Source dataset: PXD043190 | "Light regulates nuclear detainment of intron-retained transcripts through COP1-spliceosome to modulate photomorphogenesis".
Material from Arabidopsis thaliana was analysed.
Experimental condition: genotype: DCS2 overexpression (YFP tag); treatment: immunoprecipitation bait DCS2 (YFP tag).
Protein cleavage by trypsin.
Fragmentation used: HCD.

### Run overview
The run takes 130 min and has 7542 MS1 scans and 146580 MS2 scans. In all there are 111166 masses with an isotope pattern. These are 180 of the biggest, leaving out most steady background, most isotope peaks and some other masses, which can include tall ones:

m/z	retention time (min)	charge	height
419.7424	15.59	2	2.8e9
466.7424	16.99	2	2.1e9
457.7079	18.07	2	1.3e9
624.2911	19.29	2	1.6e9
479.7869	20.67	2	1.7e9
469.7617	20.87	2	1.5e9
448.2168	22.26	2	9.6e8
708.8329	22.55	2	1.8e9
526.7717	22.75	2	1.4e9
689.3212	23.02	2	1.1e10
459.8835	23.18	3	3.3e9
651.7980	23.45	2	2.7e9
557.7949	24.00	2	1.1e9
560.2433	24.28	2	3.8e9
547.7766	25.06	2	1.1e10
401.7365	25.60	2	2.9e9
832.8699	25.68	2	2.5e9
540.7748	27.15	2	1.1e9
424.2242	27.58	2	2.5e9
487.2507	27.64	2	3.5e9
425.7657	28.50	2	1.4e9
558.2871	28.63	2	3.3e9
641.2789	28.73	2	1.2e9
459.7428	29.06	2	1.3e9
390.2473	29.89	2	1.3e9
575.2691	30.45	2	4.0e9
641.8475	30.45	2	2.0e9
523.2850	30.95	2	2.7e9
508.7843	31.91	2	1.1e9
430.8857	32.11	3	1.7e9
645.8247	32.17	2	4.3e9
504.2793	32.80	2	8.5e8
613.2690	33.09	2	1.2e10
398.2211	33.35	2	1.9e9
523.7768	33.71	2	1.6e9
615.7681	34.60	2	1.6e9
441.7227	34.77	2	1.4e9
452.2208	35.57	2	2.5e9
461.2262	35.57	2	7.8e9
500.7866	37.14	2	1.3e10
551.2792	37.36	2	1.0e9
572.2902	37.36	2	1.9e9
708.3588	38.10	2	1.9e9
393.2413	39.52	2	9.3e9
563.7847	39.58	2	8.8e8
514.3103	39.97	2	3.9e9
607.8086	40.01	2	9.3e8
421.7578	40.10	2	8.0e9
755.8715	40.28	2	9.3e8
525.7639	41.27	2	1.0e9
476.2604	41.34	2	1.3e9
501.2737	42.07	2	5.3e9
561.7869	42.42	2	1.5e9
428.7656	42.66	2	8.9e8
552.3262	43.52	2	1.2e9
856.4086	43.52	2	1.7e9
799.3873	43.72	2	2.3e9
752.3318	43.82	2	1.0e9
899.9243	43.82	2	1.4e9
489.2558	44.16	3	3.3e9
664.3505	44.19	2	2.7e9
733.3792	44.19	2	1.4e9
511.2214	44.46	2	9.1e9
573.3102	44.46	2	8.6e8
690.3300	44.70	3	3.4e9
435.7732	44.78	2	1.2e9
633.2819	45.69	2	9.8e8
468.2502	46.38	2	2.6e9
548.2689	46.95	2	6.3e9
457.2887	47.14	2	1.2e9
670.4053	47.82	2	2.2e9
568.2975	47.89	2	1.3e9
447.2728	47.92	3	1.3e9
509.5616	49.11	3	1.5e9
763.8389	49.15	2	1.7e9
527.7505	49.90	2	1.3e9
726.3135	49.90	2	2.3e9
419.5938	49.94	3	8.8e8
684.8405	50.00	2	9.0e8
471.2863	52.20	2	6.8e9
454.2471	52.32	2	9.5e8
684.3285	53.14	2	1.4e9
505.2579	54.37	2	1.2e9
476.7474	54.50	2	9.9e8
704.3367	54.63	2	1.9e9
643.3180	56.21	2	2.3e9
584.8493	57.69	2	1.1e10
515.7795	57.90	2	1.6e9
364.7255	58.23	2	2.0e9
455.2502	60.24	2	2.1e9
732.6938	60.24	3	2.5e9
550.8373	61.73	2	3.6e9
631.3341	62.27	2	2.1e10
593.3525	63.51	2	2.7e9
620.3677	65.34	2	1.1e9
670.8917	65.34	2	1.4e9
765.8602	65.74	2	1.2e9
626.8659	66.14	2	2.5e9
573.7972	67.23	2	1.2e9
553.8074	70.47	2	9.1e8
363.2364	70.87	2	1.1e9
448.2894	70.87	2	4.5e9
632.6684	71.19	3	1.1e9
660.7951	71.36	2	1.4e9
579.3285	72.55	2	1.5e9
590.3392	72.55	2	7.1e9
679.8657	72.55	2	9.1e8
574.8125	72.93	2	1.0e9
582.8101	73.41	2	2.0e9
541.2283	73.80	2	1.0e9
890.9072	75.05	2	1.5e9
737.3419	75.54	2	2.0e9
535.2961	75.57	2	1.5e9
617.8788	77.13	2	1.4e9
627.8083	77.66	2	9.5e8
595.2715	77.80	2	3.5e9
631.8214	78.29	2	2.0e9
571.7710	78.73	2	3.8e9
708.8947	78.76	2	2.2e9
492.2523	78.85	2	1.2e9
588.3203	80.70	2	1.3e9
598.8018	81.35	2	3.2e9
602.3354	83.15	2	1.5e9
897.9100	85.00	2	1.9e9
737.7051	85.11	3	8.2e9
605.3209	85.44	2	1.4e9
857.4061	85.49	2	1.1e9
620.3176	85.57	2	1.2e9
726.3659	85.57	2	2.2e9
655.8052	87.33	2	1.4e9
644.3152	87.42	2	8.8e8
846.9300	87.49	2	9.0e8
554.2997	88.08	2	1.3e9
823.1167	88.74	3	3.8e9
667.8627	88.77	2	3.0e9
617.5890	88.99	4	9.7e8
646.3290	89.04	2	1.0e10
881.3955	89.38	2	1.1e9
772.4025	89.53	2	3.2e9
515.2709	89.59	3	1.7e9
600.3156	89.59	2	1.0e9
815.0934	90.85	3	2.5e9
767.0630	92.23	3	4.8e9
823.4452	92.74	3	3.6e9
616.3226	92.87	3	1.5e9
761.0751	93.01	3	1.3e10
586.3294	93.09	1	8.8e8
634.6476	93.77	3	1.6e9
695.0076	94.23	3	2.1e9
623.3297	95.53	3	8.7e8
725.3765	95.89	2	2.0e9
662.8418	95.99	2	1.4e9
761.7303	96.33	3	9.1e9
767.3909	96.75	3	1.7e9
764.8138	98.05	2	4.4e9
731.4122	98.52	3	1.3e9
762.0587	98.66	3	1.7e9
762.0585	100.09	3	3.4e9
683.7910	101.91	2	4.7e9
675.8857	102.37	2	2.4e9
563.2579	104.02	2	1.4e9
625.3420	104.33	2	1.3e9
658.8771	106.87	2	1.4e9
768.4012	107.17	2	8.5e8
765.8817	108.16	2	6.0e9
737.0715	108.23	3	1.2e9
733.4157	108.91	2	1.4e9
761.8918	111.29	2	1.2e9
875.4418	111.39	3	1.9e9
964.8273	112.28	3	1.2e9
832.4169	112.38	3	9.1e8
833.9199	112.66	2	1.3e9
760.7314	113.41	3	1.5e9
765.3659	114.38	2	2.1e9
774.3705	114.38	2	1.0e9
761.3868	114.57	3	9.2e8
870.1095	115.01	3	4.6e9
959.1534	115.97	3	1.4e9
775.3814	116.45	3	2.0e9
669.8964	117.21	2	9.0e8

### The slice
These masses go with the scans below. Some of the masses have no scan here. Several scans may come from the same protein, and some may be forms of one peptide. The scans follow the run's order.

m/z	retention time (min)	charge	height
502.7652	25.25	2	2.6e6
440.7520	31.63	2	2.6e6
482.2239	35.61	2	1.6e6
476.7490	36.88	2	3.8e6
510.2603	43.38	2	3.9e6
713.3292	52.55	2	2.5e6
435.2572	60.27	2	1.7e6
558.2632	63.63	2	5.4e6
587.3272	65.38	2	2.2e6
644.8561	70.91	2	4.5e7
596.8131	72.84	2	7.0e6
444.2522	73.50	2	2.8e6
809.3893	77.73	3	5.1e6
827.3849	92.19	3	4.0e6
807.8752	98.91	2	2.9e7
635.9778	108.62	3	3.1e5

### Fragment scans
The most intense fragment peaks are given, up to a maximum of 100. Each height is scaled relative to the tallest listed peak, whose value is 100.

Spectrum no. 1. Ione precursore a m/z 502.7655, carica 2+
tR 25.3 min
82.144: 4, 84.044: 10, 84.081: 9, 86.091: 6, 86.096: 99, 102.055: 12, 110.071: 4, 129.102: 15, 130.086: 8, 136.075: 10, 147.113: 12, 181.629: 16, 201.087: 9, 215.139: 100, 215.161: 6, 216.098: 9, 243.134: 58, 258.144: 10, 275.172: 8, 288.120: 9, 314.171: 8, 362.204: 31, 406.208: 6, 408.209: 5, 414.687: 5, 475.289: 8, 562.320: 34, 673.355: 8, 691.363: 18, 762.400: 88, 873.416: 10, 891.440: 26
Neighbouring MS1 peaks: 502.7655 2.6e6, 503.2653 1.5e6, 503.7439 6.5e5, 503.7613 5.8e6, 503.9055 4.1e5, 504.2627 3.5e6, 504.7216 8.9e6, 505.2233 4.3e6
Suggested sequence: LEAESLSQK, confident
Protein: SLH domain-containing protein (Q9LI75)
Matched peaks:
m/z 84.044: E-H2O immonium
m/z 84.081: K-NH3 immonium
m/z 86.096: L/I immonium
m/z 102.055: E immonium
m/z 129.102: y1-H2O
m/z 130.086: y1-NH3
m/z 147.113: y1
m/z 201.087: int(EA)
m/z 215.139: a2
m/z 216.098: int(SQ)
m/z 243.134: b2
m/z 258.144: y2-NH3
m/z 275.172: y2
m/z 288.120: int(AES)
m/z 314.171: b3
m/z 362.204: y3
m/z 475.289: y4
m/z 562.320: y5
m/z 673.355: y6-H2O
m/z 691.363: y6
m/z 762.400: y7
m/z 891.440: y8

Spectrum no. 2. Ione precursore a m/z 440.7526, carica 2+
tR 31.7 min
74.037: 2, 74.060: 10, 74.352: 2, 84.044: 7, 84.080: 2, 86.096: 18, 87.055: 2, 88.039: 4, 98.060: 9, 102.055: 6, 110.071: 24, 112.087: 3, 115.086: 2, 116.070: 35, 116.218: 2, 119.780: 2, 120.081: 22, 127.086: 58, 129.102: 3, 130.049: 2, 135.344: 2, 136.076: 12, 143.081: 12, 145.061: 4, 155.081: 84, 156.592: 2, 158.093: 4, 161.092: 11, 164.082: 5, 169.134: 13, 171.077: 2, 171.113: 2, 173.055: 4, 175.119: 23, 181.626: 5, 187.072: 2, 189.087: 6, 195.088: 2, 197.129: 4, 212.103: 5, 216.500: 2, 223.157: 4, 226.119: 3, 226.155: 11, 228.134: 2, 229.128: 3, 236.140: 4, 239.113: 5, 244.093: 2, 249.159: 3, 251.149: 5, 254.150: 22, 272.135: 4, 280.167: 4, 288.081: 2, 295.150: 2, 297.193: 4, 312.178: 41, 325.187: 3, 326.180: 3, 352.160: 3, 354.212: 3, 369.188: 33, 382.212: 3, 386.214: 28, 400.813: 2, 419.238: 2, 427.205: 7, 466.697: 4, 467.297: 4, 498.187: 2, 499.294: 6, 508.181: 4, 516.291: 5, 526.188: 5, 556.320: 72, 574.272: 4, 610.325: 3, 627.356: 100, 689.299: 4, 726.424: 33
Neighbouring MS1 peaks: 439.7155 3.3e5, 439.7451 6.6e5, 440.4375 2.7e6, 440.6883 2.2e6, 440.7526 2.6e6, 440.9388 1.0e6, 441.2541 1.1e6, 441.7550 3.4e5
Suggested sequence: GPVAGIPNR, confident
Protein: MA3 DOMAIN-CONTAINING TRANSLATION REGULATORY FACTOR 1 (MRF1, Q94BR1)
Matched peaks:
m/z 86.096: L/I immonium
m/z 87.055: N immonium
m/z 112.087: R-NH3 immonium
m/z 127.086: a2
m/z 155.081: b2
m/z 158.093: y1-NH3
m/z 169.134: int(PV-CO)
m/z 171.113: int(VA)
m/z 175.119: y1
m/z 197.129: int(PV)
m/z 212.103: int(PN)
m/z 226.155: a3
m/z 228.134: int(VAG)
m/z 236.140: b3-H2O
m/z 254.150: b3
m/z 272.135: y2-NH3
m/z 297.193: a4
m/z 325.187: b4
m/z 354.212: a5
m/z 369.188: y3-NH3
m/z 382.212: b5
m/z 386.214: y3
m/z 499.294: y4
m/z 556.320: y5
m/z 610.325: y6-NH3
m/z 627.356: y6
m/z 726.424: y7

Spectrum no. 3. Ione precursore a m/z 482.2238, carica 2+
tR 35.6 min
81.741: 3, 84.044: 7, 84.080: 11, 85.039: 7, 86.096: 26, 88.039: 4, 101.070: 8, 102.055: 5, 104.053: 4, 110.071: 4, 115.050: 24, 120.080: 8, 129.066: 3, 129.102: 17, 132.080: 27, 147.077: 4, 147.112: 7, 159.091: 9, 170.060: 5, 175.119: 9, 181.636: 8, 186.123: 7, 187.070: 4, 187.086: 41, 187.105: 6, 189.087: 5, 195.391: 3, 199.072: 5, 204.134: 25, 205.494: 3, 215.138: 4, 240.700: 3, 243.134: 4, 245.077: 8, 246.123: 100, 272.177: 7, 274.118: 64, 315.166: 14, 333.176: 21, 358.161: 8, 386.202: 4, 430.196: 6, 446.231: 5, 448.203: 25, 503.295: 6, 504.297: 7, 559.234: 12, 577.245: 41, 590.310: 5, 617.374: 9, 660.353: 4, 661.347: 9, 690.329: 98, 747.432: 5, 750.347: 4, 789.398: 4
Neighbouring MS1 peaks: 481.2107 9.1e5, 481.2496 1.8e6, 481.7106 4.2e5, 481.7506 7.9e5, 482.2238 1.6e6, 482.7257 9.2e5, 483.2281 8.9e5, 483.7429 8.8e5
Suggested sequence: SWIEDEGK, confident
Protein: SLH domain-containing protein (Q9LI75)
Matched peaks:
m/z 84.044: E-H2O immonium
m/z 84.080: K-NH3 immonium
m/z 86.096: L/I immonium
m/z 88.039: D immonium
m/z 102.055: E immonium
m/z 129.102: y1-H2O
m/z 147.112: y1
m/z 159.091: W immonium
m/z 186.123: y2-H2O
m/z 187.070: int(EG)
m/z 187.105: y2-NH3
m/z 204.134: y2
m/z 215.138: int(IE-CO)
m/z 243.134: int(IE)
m/z 245.077: int(ED)
m/z 246.123: a2
m/z 274.118: b2
m/z 315.166: y3-H2O
m/z 333.176: y3
m/z 358.161: int(IED)
m/z 430.196: y4-H2O
m/z 448.203: y4
m/z 559.234: y5-H2O
m/z 577.245: y5
m/z 690.329: y6

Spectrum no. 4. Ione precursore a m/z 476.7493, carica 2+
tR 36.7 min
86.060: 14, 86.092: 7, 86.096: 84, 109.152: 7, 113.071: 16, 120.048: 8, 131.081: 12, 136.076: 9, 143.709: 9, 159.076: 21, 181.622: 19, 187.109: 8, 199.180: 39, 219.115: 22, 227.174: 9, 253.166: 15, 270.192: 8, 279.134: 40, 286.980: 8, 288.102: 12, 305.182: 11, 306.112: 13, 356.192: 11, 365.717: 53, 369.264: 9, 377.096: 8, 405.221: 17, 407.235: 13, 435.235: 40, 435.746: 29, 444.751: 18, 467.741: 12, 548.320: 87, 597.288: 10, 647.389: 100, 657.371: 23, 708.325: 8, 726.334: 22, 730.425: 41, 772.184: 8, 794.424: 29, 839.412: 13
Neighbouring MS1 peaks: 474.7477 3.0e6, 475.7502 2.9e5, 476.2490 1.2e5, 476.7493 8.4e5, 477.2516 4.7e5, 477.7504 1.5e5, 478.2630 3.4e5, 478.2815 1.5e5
Suggested sequence: GTM(ox)VIRPY, confident
Protein: Proline--tRNA ligase, chloroplastic/mitochondrial (OVA6, Q9FYR6)
Matched peaks:
m/z 86.096: L/I immonium
m/z 131.081: a2
m/z 136.076: Y immonium
m/z 159.076: b2
m/z 270.192: int(IR)
m/z 279.134: y2
m/z 288.102: b3-H2O
m/z 306.112: b3
m/z 369.264: int(VIR)
m/z 435.235: y3
m/z 444.751: p-CH4SO²⁺
m/z 467.741: p-H2O²⁺
m/z 548.320: y4
m/z 647.389: y5
m/z 730.425: y6-CH4SO
m/z 794.424: y6

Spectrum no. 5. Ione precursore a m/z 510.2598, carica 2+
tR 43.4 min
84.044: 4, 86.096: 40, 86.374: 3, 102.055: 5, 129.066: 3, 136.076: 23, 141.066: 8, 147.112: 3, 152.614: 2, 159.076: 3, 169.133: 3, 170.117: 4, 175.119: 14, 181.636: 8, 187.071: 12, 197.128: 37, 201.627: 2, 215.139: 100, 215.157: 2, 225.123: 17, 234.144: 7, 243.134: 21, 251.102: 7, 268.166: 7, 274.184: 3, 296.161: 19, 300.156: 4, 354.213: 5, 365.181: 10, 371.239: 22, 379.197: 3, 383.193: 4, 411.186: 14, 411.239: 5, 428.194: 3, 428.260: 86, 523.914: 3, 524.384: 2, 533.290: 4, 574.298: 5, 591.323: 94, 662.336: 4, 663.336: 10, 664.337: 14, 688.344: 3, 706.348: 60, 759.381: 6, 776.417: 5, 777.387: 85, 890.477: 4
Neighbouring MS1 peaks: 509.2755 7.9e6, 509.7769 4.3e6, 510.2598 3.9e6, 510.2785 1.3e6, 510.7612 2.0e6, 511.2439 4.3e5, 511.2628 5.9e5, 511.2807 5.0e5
Suggested sequence: ELADYGPVR, confident
Protein: Proline--tRNA ligase, chloroplastic/mitochondrial (OVA6, Q9FYR6)
Matched peaks:
m/z 84.044: E-H2O immonium
m/z 86.096: L/I immonium
m/z 102.055: a1
m/z 136.076: Y immonium
m/z 159.076: int(AD-CO)
m/z 169.133: int(PV-CO)
m/z 175.119: y1
m/z 187.071: int(AD)
m/z 197.128: int(PV)
m/z 215.139: a2
m/z 225.123: b2-H2O
m/z 243.134: b2
m/z 274.184: y2
m/z 296.161: y5²⁺
m/z 300.156: int(LAD)
m/z 354.213: y3-NH3
m/z 371.239: y3
m/z 411.186: b4-H2O
m/z 411.239: y4-NH3
m/z 428.260: y4
m/z 574.298: y5-NH3
m/z 591.323: y5
m/z 688.344: y6-H2O
m/z 706.348: y6
m/z 759.381: y7-H2O
m/z 777.387: y7
m/z 890.477: y8

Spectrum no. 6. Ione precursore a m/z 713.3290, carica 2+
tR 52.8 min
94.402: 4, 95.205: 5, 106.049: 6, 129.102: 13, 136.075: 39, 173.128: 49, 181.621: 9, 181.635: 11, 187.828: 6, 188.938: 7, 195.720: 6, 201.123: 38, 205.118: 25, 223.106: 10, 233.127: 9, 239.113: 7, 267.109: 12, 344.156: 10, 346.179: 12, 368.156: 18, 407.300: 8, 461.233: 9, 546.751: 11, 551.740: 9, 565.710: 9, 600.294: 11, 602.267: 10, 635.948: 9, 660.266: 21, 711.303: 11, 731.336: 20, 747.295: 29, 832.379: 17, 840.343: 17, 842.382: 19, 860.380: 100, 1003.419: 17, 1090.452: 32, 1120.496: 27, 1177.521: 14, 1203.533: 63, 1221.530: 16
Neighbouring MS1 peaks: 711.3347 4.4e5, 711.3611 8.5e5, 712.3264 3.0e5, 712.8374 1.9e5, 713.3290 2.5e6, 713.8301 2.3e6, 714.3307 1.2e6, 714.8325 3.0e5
Suggested sequence: LSYETHEPYTVS, confident
Protein: HSR201 like protein (At4g15390, Q0WLD8)
Matched peaks:
m/z 106.049: y1
m/z 136.075: Y immonium
m/z 173.128: a2
m/z 201.123: b2
m/z 205.118: y2
m/z 239.113: int(TH)
m/z 267.109: int(HE)
m/z 346.179: b3-H2O
m/z 368.156: int(ETH)
m/z 551.740: b9-H2O²⁺
m/z 602.267: b10-H2O²⁺
m/z 731.336: b6
m/z 832.379: y7
m/z 842.382: b7-H2O
m/z 860.380: b7
m/z 1120.496: b9
m/z 1203.533: b10-H2O
m/z 1221.530: b10

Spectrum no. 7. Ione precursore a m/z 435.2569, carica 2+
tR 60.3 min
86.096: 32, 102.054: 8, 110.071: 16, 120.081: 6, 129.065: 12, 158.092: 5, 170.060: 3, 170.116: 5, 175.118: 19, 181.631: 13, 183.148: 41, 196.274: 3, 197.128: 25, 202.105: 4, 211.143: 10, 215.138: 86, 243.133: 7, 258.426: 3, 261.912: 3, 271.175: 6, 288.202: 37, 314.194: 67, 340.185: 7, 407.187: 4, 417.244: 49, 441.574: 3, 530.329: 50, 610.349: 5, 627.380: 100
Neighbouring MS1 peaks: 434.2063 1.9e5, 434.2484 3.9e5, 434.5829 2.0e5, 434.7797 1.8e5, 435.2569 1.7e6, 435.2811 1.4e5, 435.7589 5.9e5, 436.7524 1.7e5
Suggested sequence: EIPIELR, probable
Protein: 3-hydroxyacyl-[acyl-carrier-protein] dehydratase (At5g10160, Q9LX13)
Matched peaks:
m/z 86.096: L/I immonium
m/z 102.054: a1
m/z 158.092: y1-NH3
m/z 175.118: y1
m/z 183.148: int(IP-CO)
m/z 211.143: int(IP)
m/z 215.138: a2
m/z 243.133: b2
m/z 271.175: y2-NH3
m/z 288.202: y2
m/z 314.194: y5²⁺
m/z 340.185: b3
m/z 417.244: y3
m/z 530.329: y4
m/z 610.349: y5-NH3
m/z 627.380: y5

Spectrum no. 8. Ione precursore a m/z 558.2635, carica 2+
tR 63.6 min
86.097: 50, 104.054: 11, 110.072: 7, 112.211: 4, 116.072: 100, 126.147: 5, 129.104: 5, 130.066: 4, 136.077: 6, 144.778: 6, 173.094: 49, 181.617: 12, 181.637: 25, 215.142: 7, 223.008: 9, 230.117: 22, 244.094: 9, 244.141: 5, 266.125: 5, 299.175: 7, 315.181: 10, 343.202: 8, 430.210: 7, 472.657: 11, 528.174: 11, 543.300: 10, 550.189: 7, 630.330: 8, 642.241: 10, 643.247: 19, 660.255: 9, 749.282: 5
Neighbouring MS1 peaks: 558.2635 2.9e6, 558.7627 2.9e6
Suggested sequence: EDTENAILGGP, confident
Protein: At5g52960 (MNB8.2, Q9LVV6)
Matched peaks:
m/z 86.097: L/I immonium
m/z 116.072: y1
m/z 173.094: y2
m/z 230.117: y3
m/z 244.094: int(EN)
m/z 299.175: int(NAI)
m/z 343.202: y4
m/z 642.241: b6-H2O
m/z 660.255: b6

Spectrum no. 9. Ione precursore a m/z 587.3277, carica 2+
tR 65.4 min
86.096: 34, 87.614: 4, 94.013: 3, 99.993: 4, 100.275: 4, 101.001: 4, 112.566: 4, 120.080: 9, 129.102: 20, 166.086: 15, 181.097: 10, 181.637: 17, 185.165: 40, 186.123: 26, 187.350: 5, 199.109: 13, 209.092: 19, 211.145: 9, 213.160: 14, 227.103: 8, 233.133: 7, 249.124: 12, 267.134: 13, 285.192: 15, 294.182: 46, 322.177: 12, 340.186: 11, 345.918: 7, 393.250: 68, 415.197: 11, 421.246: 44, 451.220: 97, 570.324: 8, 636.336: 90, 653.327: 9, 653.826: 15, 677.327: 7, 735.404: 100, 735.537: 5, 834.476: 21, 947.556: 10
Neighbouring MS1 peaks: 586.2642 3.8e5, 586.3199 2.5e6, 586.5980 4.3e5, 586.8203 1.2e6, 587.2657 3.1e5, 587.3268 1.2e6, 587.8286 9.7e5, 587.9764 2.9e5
Suggested sequence: EPLVVGKPSTF, likely; else EPIVVGKPSTF, unlikely
The sequence fits with Ile and with Leu.
Protein: Phosphoglycolate phosphatase 1B, chloroplastic (PGLP1B, P0DKC4) (or a close relative)
Matched peaks, taking the likeliest candidate:
m/z 86.096: L/I immonium
m/z 120.080: F immonium
m/z 166.086: y1
m/z 185.165: int(LV-CO)
m/z 186.123: int(GK)
m/z 199.109: a2
m/z 209.092: b2-H2O
m/z 211.145: int(PL)
m/z 213.160: int(LV)
m/z 227.103: b2
m/z 249.124: y2-H2O
m/z 267.134: y2
m/z 285.192: int(VGK)
m/z 322.177: b3-H2O
m/z 340.186: b3
m/z 421.246: b4-H2O
m/z 451.220: y4
m/z 636.336: y6
m/z 735.404: y7
m/z 834.476: y8
m/z 947.556: y9

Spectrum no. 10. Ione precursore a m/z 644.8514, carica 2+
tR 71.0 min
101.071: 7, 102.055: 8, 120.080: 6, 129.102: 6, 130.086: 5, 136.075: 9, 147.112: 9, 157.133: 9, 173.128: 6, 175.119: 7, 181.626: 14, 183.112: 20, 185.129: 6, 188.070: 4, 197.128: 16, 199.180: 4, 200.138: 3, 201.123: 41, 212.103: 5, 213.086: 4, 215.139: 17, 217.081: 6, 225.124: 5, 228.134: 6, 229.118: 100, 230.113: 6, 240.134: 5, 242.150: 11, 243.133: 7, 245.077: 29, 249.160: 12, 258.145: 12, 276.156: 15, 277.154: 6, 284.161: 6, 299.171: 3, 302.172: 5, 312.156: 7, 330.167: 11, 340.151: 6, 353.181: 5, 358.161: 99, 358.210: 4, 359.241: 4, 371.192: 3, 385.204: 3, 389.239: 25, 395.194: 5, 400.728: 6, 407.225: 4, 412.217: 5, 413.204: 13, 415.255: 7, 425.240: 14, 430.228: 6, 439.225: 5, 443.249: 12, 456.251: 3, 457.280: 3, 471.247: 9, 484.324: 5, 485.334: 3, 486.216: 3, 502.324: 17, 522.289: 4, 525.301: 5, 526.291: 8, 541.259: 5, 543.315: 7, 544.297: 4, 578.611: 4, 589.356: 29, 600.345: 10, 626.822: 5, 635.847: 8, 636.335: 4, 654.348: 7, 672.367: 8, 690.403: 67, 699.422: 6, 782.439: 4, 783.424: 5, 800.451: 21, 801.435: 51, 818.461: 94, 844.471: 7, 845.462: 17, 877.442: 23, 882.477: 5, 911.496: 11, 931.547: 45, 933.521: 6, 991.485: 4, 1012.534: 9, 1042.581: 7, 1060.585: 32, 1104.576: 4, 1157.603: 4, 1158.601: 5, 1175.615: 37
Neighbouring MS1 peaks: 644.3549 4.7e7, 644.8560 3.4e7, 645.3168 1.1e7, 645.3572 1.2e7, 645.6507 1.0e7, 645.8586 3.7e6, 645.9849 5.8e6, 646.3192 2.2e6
Suggested sequence: LDEIQTSLLEK, confident
Protein: Proline--tRNA ligase, chloroplastic/mitochondrial (OVA6, Q9FYR6)
Matched peaks:
m/z 101.071: Q immonium
m/z 102.055: E immonium
m/z 129.102: y1-H2O
m/z 130.086: y1-NH3
m/z 147.112: y1
m/z 201.123: a2
m/z 212.103: int(QT-H2O)
m/z 215.139: int(EI-CO)
m/z 217.081: int(DE-CO)
m/z 225.124: int(EI-H2O)
m/z 229.118: b2
m/z 230.113: int(QT)
m/z 242.150: int(IQ)
m/z 243.133: int(EI)
m/z 245.077: int(DE)
m/z 258.145: y2-H2O
m/z 276.156: y2
m/z 284.161: int(TSL-H2O)
m/z 302.172: int(TSL)
m/z 330.167: a3
m/z 340.151: b3-H2O
m/z 353.181: int(EIQ-H2O)
m/z 358.161: b3
m/z 371.192: int(EIQ)
m/z 389.239: y3
m/z 400.728: y7-H2O²⁺
m/z 415.255: int(TSLL)
m/z 430.228: int(IQTS)
m/z 443.249: a4
m/z 471.247: b4
m/z 486.216: int(DEIQ)
m/z 502.324: y4
m/z 522.289: y9-NH3²⁺
m/z 589.356: y5
m/z 635.847: p-H2O²⁺
m/z 636.335: p-NH3²⁺
m/z 690.403: y6
m/z 800.451: y7-H2O
m/z 801.435: y7-NH3
m/z 818.461: y7
m/z 931.547: y8
m/z 1042.581: y9-H2O
m/z 1060.585: y9
m/z 1157.603: y10-H2O
m/z 1158.601: y10-H2O+i
m/z 1175.615: y10

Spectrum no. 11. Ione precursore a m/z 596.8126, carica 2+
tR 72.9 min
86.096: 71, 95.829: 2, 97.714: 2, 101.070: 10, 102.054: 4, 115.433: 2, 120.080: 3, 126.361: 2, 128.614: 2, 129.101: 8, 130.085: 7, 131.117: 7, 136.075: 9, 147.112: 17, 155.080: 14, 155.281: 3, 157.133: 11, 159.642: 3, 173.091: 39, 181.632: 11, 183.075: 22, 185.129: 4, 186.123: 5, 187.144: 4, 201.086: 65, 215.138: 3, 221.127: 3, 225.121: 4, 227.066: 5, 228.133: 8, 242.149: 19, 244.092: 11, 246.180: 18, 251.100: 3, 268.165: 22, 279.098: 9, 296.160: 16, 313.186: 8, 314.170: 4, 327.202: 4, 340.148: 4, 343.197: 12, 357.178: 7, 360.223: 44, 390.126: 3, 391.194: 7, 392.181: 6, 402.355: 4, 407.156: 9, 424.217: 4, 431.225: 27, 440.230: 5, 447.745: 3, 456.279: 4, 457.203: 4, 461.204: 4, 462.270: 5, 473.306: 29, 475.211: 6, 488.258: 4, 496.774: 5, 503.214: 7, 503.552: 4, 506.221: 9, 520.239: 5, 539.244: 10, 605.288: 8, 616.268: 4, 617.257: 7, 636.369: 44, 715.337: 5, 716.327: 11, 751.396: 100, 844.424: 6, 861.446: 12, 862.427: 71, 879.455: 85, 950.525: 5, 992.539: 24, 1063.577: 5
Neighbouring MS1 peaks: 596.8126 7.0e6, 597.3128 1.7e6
Suggested sequence: EAIQDYLNVK, confident
Protein: Proline--tRNA ligase, chloroplastic/mitochondrial (OVA6, Q9FYR6)
Matched peaks:
m/z 86.096: L/I immonium
m/z 101.070: Q immonium
m/z 102.054: a1
m/z 129.101: y1-H2O
m/z 130.085: y1-NH3
m/z 136.075: Y immonium
m/z 147.112: y1
m/z 157.133: int(AI-CO)
m/z 173.091: a2
m/z 183.075: b2-H2O
m/z 185.129: int(AI)
m/z 201.086: b2
m/z 228.133: int(LN)
m/z 242.149: int(IQ)
m/z 244.092: int(QD)
m/z 246.180: y2
m/z 251.100: int(DY-CO)
m/z 279.098: int(DY)
m/z 296.160: b3-H2O
m/z 313.186: int(AIQ)
m/z 314.170: b3
m/z 327.202: int(LNV)
m/z 343.197: y3-NH3
m/z 357.178: int(IQD)
m/z 360.223: y3
m/z 391.194: int(YLN)
m/z 392.181: int(DYL)
m/z 407.156: int(QDY)
m/z 424.217: b4-H2O
m/z 431.225: y7-H2O²⁺
m/z 440.230: y7²⁺
m/z 456.279: y4-NH3
m/z 473.306: y4
m/z 488.258: y8-NH3²⁺
m/z 496.774: y8²⁺
m/z 506.221: int(DYLN)
m/z 520.239: int(IQDY)
m/z 539.244: b5-H2O
m/z 636.369: y5
m/z 751.396: y6
m/z 861.446: y7-H2O
m/z 862.427: y7-NH3
m/z 879.455: y7
m/z 992.539: y8
m/z 1063.577: y9

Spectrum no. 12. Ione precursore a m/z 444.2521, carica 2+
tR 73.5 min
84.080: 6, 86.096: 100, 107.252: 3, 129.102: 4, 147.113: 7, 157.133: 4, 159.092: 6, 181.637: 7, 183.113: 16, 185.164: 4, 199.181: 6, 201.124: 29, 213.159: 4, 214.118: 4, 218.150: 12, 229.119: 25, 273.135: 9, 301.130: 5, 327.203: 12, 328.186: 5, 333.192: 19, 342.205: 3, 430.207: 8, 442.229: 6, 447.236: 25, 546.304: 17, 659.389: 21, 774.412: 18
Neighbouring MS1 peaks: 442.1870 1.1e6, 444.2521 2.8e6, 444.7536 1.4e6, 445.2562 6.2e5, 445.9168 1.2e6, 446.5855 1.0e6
Suggested sequence: LDLVNWK, confident
Protein: SLH domain-containing protein (Q9LI75)
Matched peaks:
m/z 84.080: K-NH3 immonium
m/z 86.096: L/I immonium
m/z 129.102: y1-H2O
m/z 147.113: y1
m/z 159.092: W immonium
m/z 185.164: int(LV-CO)
m/z 201.124: a2
m/z 213.159: int(LV)
m/z 214.118: int(VN)
m/z 229.119: b2
m/z 273.135: int(NW-CO)
m/z 301.130: int(NW)
m/z 327.203: int(LVN)
m/z 328.186: int(DLV)
m/z 333.192: y2
m/z 342.205: b3
m/z 430.207: y3-NH3
m/z 442.229: int(DLVN)
m/z 447.236: y3
m/z 546.304: y4
m/z 659.389: y5
m/z 774.412: y6

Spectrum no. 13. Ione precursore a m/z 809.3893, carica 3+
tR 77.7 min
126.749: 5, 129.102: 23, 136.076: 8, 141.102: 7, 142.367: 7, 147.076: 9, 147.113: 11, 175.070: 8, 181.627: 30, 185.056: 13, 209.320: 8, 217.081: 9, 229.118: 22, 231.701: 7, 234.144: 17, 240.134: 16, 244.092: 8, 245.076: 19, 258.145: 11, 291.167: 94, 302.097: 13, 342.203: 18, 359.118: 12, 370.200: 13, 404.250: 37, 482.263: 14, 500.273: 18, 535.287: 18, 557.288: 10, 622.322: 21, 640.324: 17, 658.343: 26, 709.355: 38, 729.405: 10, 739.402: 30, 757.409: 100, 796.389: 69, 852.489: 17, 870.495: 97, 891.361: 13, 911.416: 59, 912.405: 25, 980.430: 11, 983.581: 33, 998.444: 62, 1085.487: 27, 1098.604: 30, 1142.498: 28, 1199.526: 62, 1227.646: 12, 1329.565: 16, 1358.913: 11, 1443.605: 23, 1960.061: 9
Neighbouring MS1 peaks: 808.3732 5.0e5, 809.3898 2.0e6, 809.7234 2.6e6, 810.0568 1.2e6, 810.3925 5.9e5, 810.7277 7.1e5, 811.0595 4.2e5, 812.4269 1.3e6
Suggested sequence: KEELGTVILDEGGSSDSSSMIGSK, confident
Protein: HSR201 like protein (At4g15390, Q0WLD8)
Matched peaks:
m/z 129.102: y1-H2O
m/z 147.076: int(SS-CO)
m/z 147.113: y1
m/z 175.070: int(SS)
m/z 217.081: int(DE-CO)
m/z 229.118: int(LD)
m/z 234.144: y2
m/z 240.134: b2-H2O
m/z 244.092: int(EGG)
m/z 245.076: int(DE)
m/z 258.145: b2
m/z 291.167: y3
m/z 302.097: int(DEG)
m/z 342.203: int(ILD)
m/z 359.118: int(DEGG)
m/z 370.200: b7-H2O²⁺
m/z 404.250: y4
m/z 482.263: b4-H2O
m/z 500.273: b4
m/z 535.287: y5
m/z 557.288: b5
m/z 622.322: y6
m/z 640.324: b6-H2O
m/z 658.343: b6
m/z 709.355: y7
m/z 739.402: b7-H2O
m/z 757.409: b7
m/z 796.389: y8
m/z 852.489: b8-H2O
m/z 870.495: b8
m/z 911.416: y9
m/z 980.430: y10-H2O
m/z 983.581: b9
m/z 998.444: y10
m/z 1085.487: y11
m/z 1098.604: b10
m/z 1142.498: y12
m/z 1199.526: y13
m/z 1227.646: b11
m/z 1443.605: y15

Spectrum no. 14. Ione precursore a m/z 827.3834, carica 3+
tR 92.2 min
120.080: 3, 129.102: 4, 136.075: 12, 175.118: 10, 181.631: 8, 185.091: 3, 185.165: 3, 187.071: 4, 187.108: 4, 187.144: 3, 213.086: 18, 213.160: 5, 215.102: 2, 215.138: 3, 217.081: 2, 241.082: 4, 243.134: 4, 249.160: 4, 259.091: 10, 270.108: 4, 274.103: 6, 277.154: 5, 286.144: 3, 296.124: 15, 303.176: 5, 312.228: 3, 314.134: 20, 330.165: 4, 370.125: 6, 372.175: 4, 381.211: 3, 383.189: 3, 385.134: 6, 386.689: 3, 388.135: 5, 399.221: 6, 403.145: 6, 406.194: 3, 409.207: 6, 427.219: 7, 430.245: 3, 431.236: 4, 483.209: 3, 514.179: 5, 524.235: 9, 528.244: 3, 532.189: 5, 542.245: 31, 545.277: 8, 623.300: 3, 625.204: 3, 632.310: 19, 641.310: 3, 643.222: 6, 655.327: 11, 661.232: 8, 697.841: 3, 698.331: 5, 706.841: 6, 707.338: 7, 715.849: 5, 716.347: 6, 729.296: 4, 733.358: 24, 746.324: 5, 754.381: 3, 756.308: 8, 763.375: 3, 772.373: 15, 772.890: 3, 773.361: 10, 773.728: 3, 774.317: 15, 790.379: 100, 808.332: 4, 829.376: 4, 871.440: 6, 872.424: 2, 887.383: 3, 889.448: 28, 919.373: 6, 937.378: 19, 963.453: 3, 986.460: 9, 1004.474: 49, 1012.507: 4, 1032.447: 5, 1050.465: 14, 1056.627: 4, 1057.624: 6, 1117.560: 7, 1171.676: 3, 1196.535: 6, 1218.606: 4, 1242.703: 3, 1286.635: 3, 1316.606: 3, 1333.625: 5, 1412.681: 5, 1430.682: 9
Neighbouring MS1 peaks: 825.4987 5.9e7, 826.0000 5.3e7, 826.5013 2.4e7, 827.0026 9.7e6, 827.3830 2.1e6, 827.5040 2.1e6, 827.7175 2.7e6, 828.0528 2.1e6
Suggested sequence: SGEEEELYLPDTIDVGTSNQQR, confident
Protein: Ras-related protein RABG3f (RABG3F, Q9LS94)
Matched peaks:
m/z 136.075: Y immonium
m/z 175.118: y1
m/z 185.091: int(PD-CO)
m/z 187.071: int(GE)
m/z 187.108: int(DV-CO)
m/z 187.144: int(TI-CO)
m/z 213.086: int(PD)
m/z 215.102: int(DV)
m/z 215.138: int(TI)
m/z 217.081: int(DT)
m/z 241.082: int(EE-H2O)
m/z 243.134: int(EL)
m/z 249.160: int(LY-CO)
m/z 259.091: int(EE)
m/z 274.103: b3
m/z 277.154: int(LY)
m/z 296.124: int(PDT-H2O)
m/z 303.176: y2
m/z 314.134: int(PDT)
m/z 330.165: int(DTI)
m/z 370.125: int(EEE-H2O)
m/z 372.175: int(EEL)
m/z 385.134: b4-H2O
m/z 386.689: y7-H2O²⁺
m/z 388.135: int(EEE)
m/z 403.145: b4
m/z 406.194: int(ELY)
m/z 427.219: int(LPDT)
m/z 431.236: y3
m/z 514.179: b5-H2O
m/z 532.189: b5
m/z 542.245: int(PDTID)
m/z 545.277: y4
m/z 632.310: y5
m/z 641.310: int(PDTIDV)
m/z 643.222: b6-H2O
m/z 661.232: b6
m/z 706.841: y13-H2O²⁺
m/z 707.338: y13-NH3²⁺
m/z 715.849: y13²⁺
m/z 716.347: y13²⁺+i
m/z 733.358: y6
m/z 746.324: a7
m/z 756.308: b7-H2O
m/z 763.375: y14-H2O²⁺
m/z 772.373: y7-H2O
m/z 773.361: y7-NH3
m/z 774.317: b7
m/z 790.379: y7
m/z 871.440: y8-H2O
m/z 872.424: y8-NH3
m/z 889.448: y8
m/z 919.373: b8-H2O
m/z 937.378: b8
m/z 986.460: y9-H2O
m/z 1004.474: y9
m/z 1032.447: b9-H2O
m/z 1050.465: b9
m/z 1117.560: y10
m/z 1218.606: y11
m/z 1316.606: y12-NH3
m/z 1333.625: y12
m/z 1412.681: y13-H2O
m/z 1430.682: y13

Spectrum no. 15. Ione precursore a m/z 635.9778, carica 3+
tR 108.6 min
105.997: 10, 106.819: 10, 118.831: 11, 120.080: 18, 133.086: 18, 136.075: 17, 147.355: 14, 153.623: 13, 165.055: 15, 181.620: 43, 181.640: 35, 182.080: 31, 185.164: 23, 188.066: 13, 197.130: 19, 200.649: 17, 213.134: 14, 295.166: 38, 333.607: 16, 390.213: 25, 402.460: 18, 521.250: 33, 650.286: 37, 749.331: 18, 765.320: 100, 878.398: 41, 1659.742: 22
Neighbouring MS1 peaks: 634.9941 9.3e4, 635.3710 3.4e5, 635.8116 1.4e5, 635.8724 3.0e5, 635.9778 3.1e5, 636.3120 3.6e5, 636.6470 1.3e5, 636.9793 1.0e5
Suggested sequence: QLLNSLTEEIDEMSQR, probable
Protein: SLH domain-containing protein (Q9LI75)
Matched peaks:
m/z 390.213: y3
m/z 521.250: y4
m/z 650.286: y5
m/z 765.320: y6
m/z 878.398: y7

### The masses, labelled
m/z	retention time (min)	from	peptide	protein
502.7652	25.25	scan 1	LEAESLSQK	SLH domain-containing protein (Q9LI75)
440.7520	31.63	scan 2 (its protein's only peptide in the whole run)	GPVAGIPNR	MRF1 (rests on one peptide)
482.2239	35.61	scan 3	SWIEDEGK	SLH domain-containing protein (Q9LI75)
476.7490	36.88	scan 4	GTM(ox)VIRPY	OVA6
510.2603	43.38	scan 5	ELADYGPVR	OVA6
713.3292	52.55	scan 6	LSYETHEPYTVS	HSR201 like protein (Q0WLD8)
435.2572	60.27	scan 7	EIPIELR	3-hydroxyacyl-[acyl-carrier-protein] dehydratase (Q9LX13)
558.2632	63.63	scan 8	EDTENAILGGP	MNB8.2
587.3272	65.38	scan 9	EPLVVGKPSTF (I or L uncertain)	PGLP1B (or a close relative)
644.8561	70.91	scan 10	LDEIQTSLLEK	OVA6
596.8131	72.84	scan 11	EAIQDYLNVK	OVA6
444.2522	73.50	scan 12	LDLVNWK	SLH domain-containing protein (Q9LI75)
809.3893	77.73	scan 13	KEELGTVILDEGGSSDSSSMIGSK	HSR201 like protein (Q0WLD8)
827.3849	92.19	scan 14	SGEEEELYLPDTIDVGTSNQQR	RABG3F
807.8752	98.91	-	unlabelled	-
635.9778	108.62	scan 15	QLLNSLTEEIDEMSQR	SLH domain-containing protein (Q9LI75)

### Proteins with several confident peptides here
- Scans 1, 3, 12 and 15: 4 peptides of SLH domain-containing protein (Q9LI75). These scans cover residues 301-307, 396-404, 475-490 and 538-545 of its 567 residues.
- Scans 4, 5, 10 and 11: 4 peptides of Proline--tRNA ligase, chloroplastic/mitochondrial (OVA6, Q9FYR6). These scans cover residues 85-101, 107-116 and 452-462 of its 543 residues.
- Scans 6 and 13: 2 peptides of HSR201 like protein (At4g15390, Q0WLD8). These scans cover residues 337-360 and 372-383 of its 458 residues.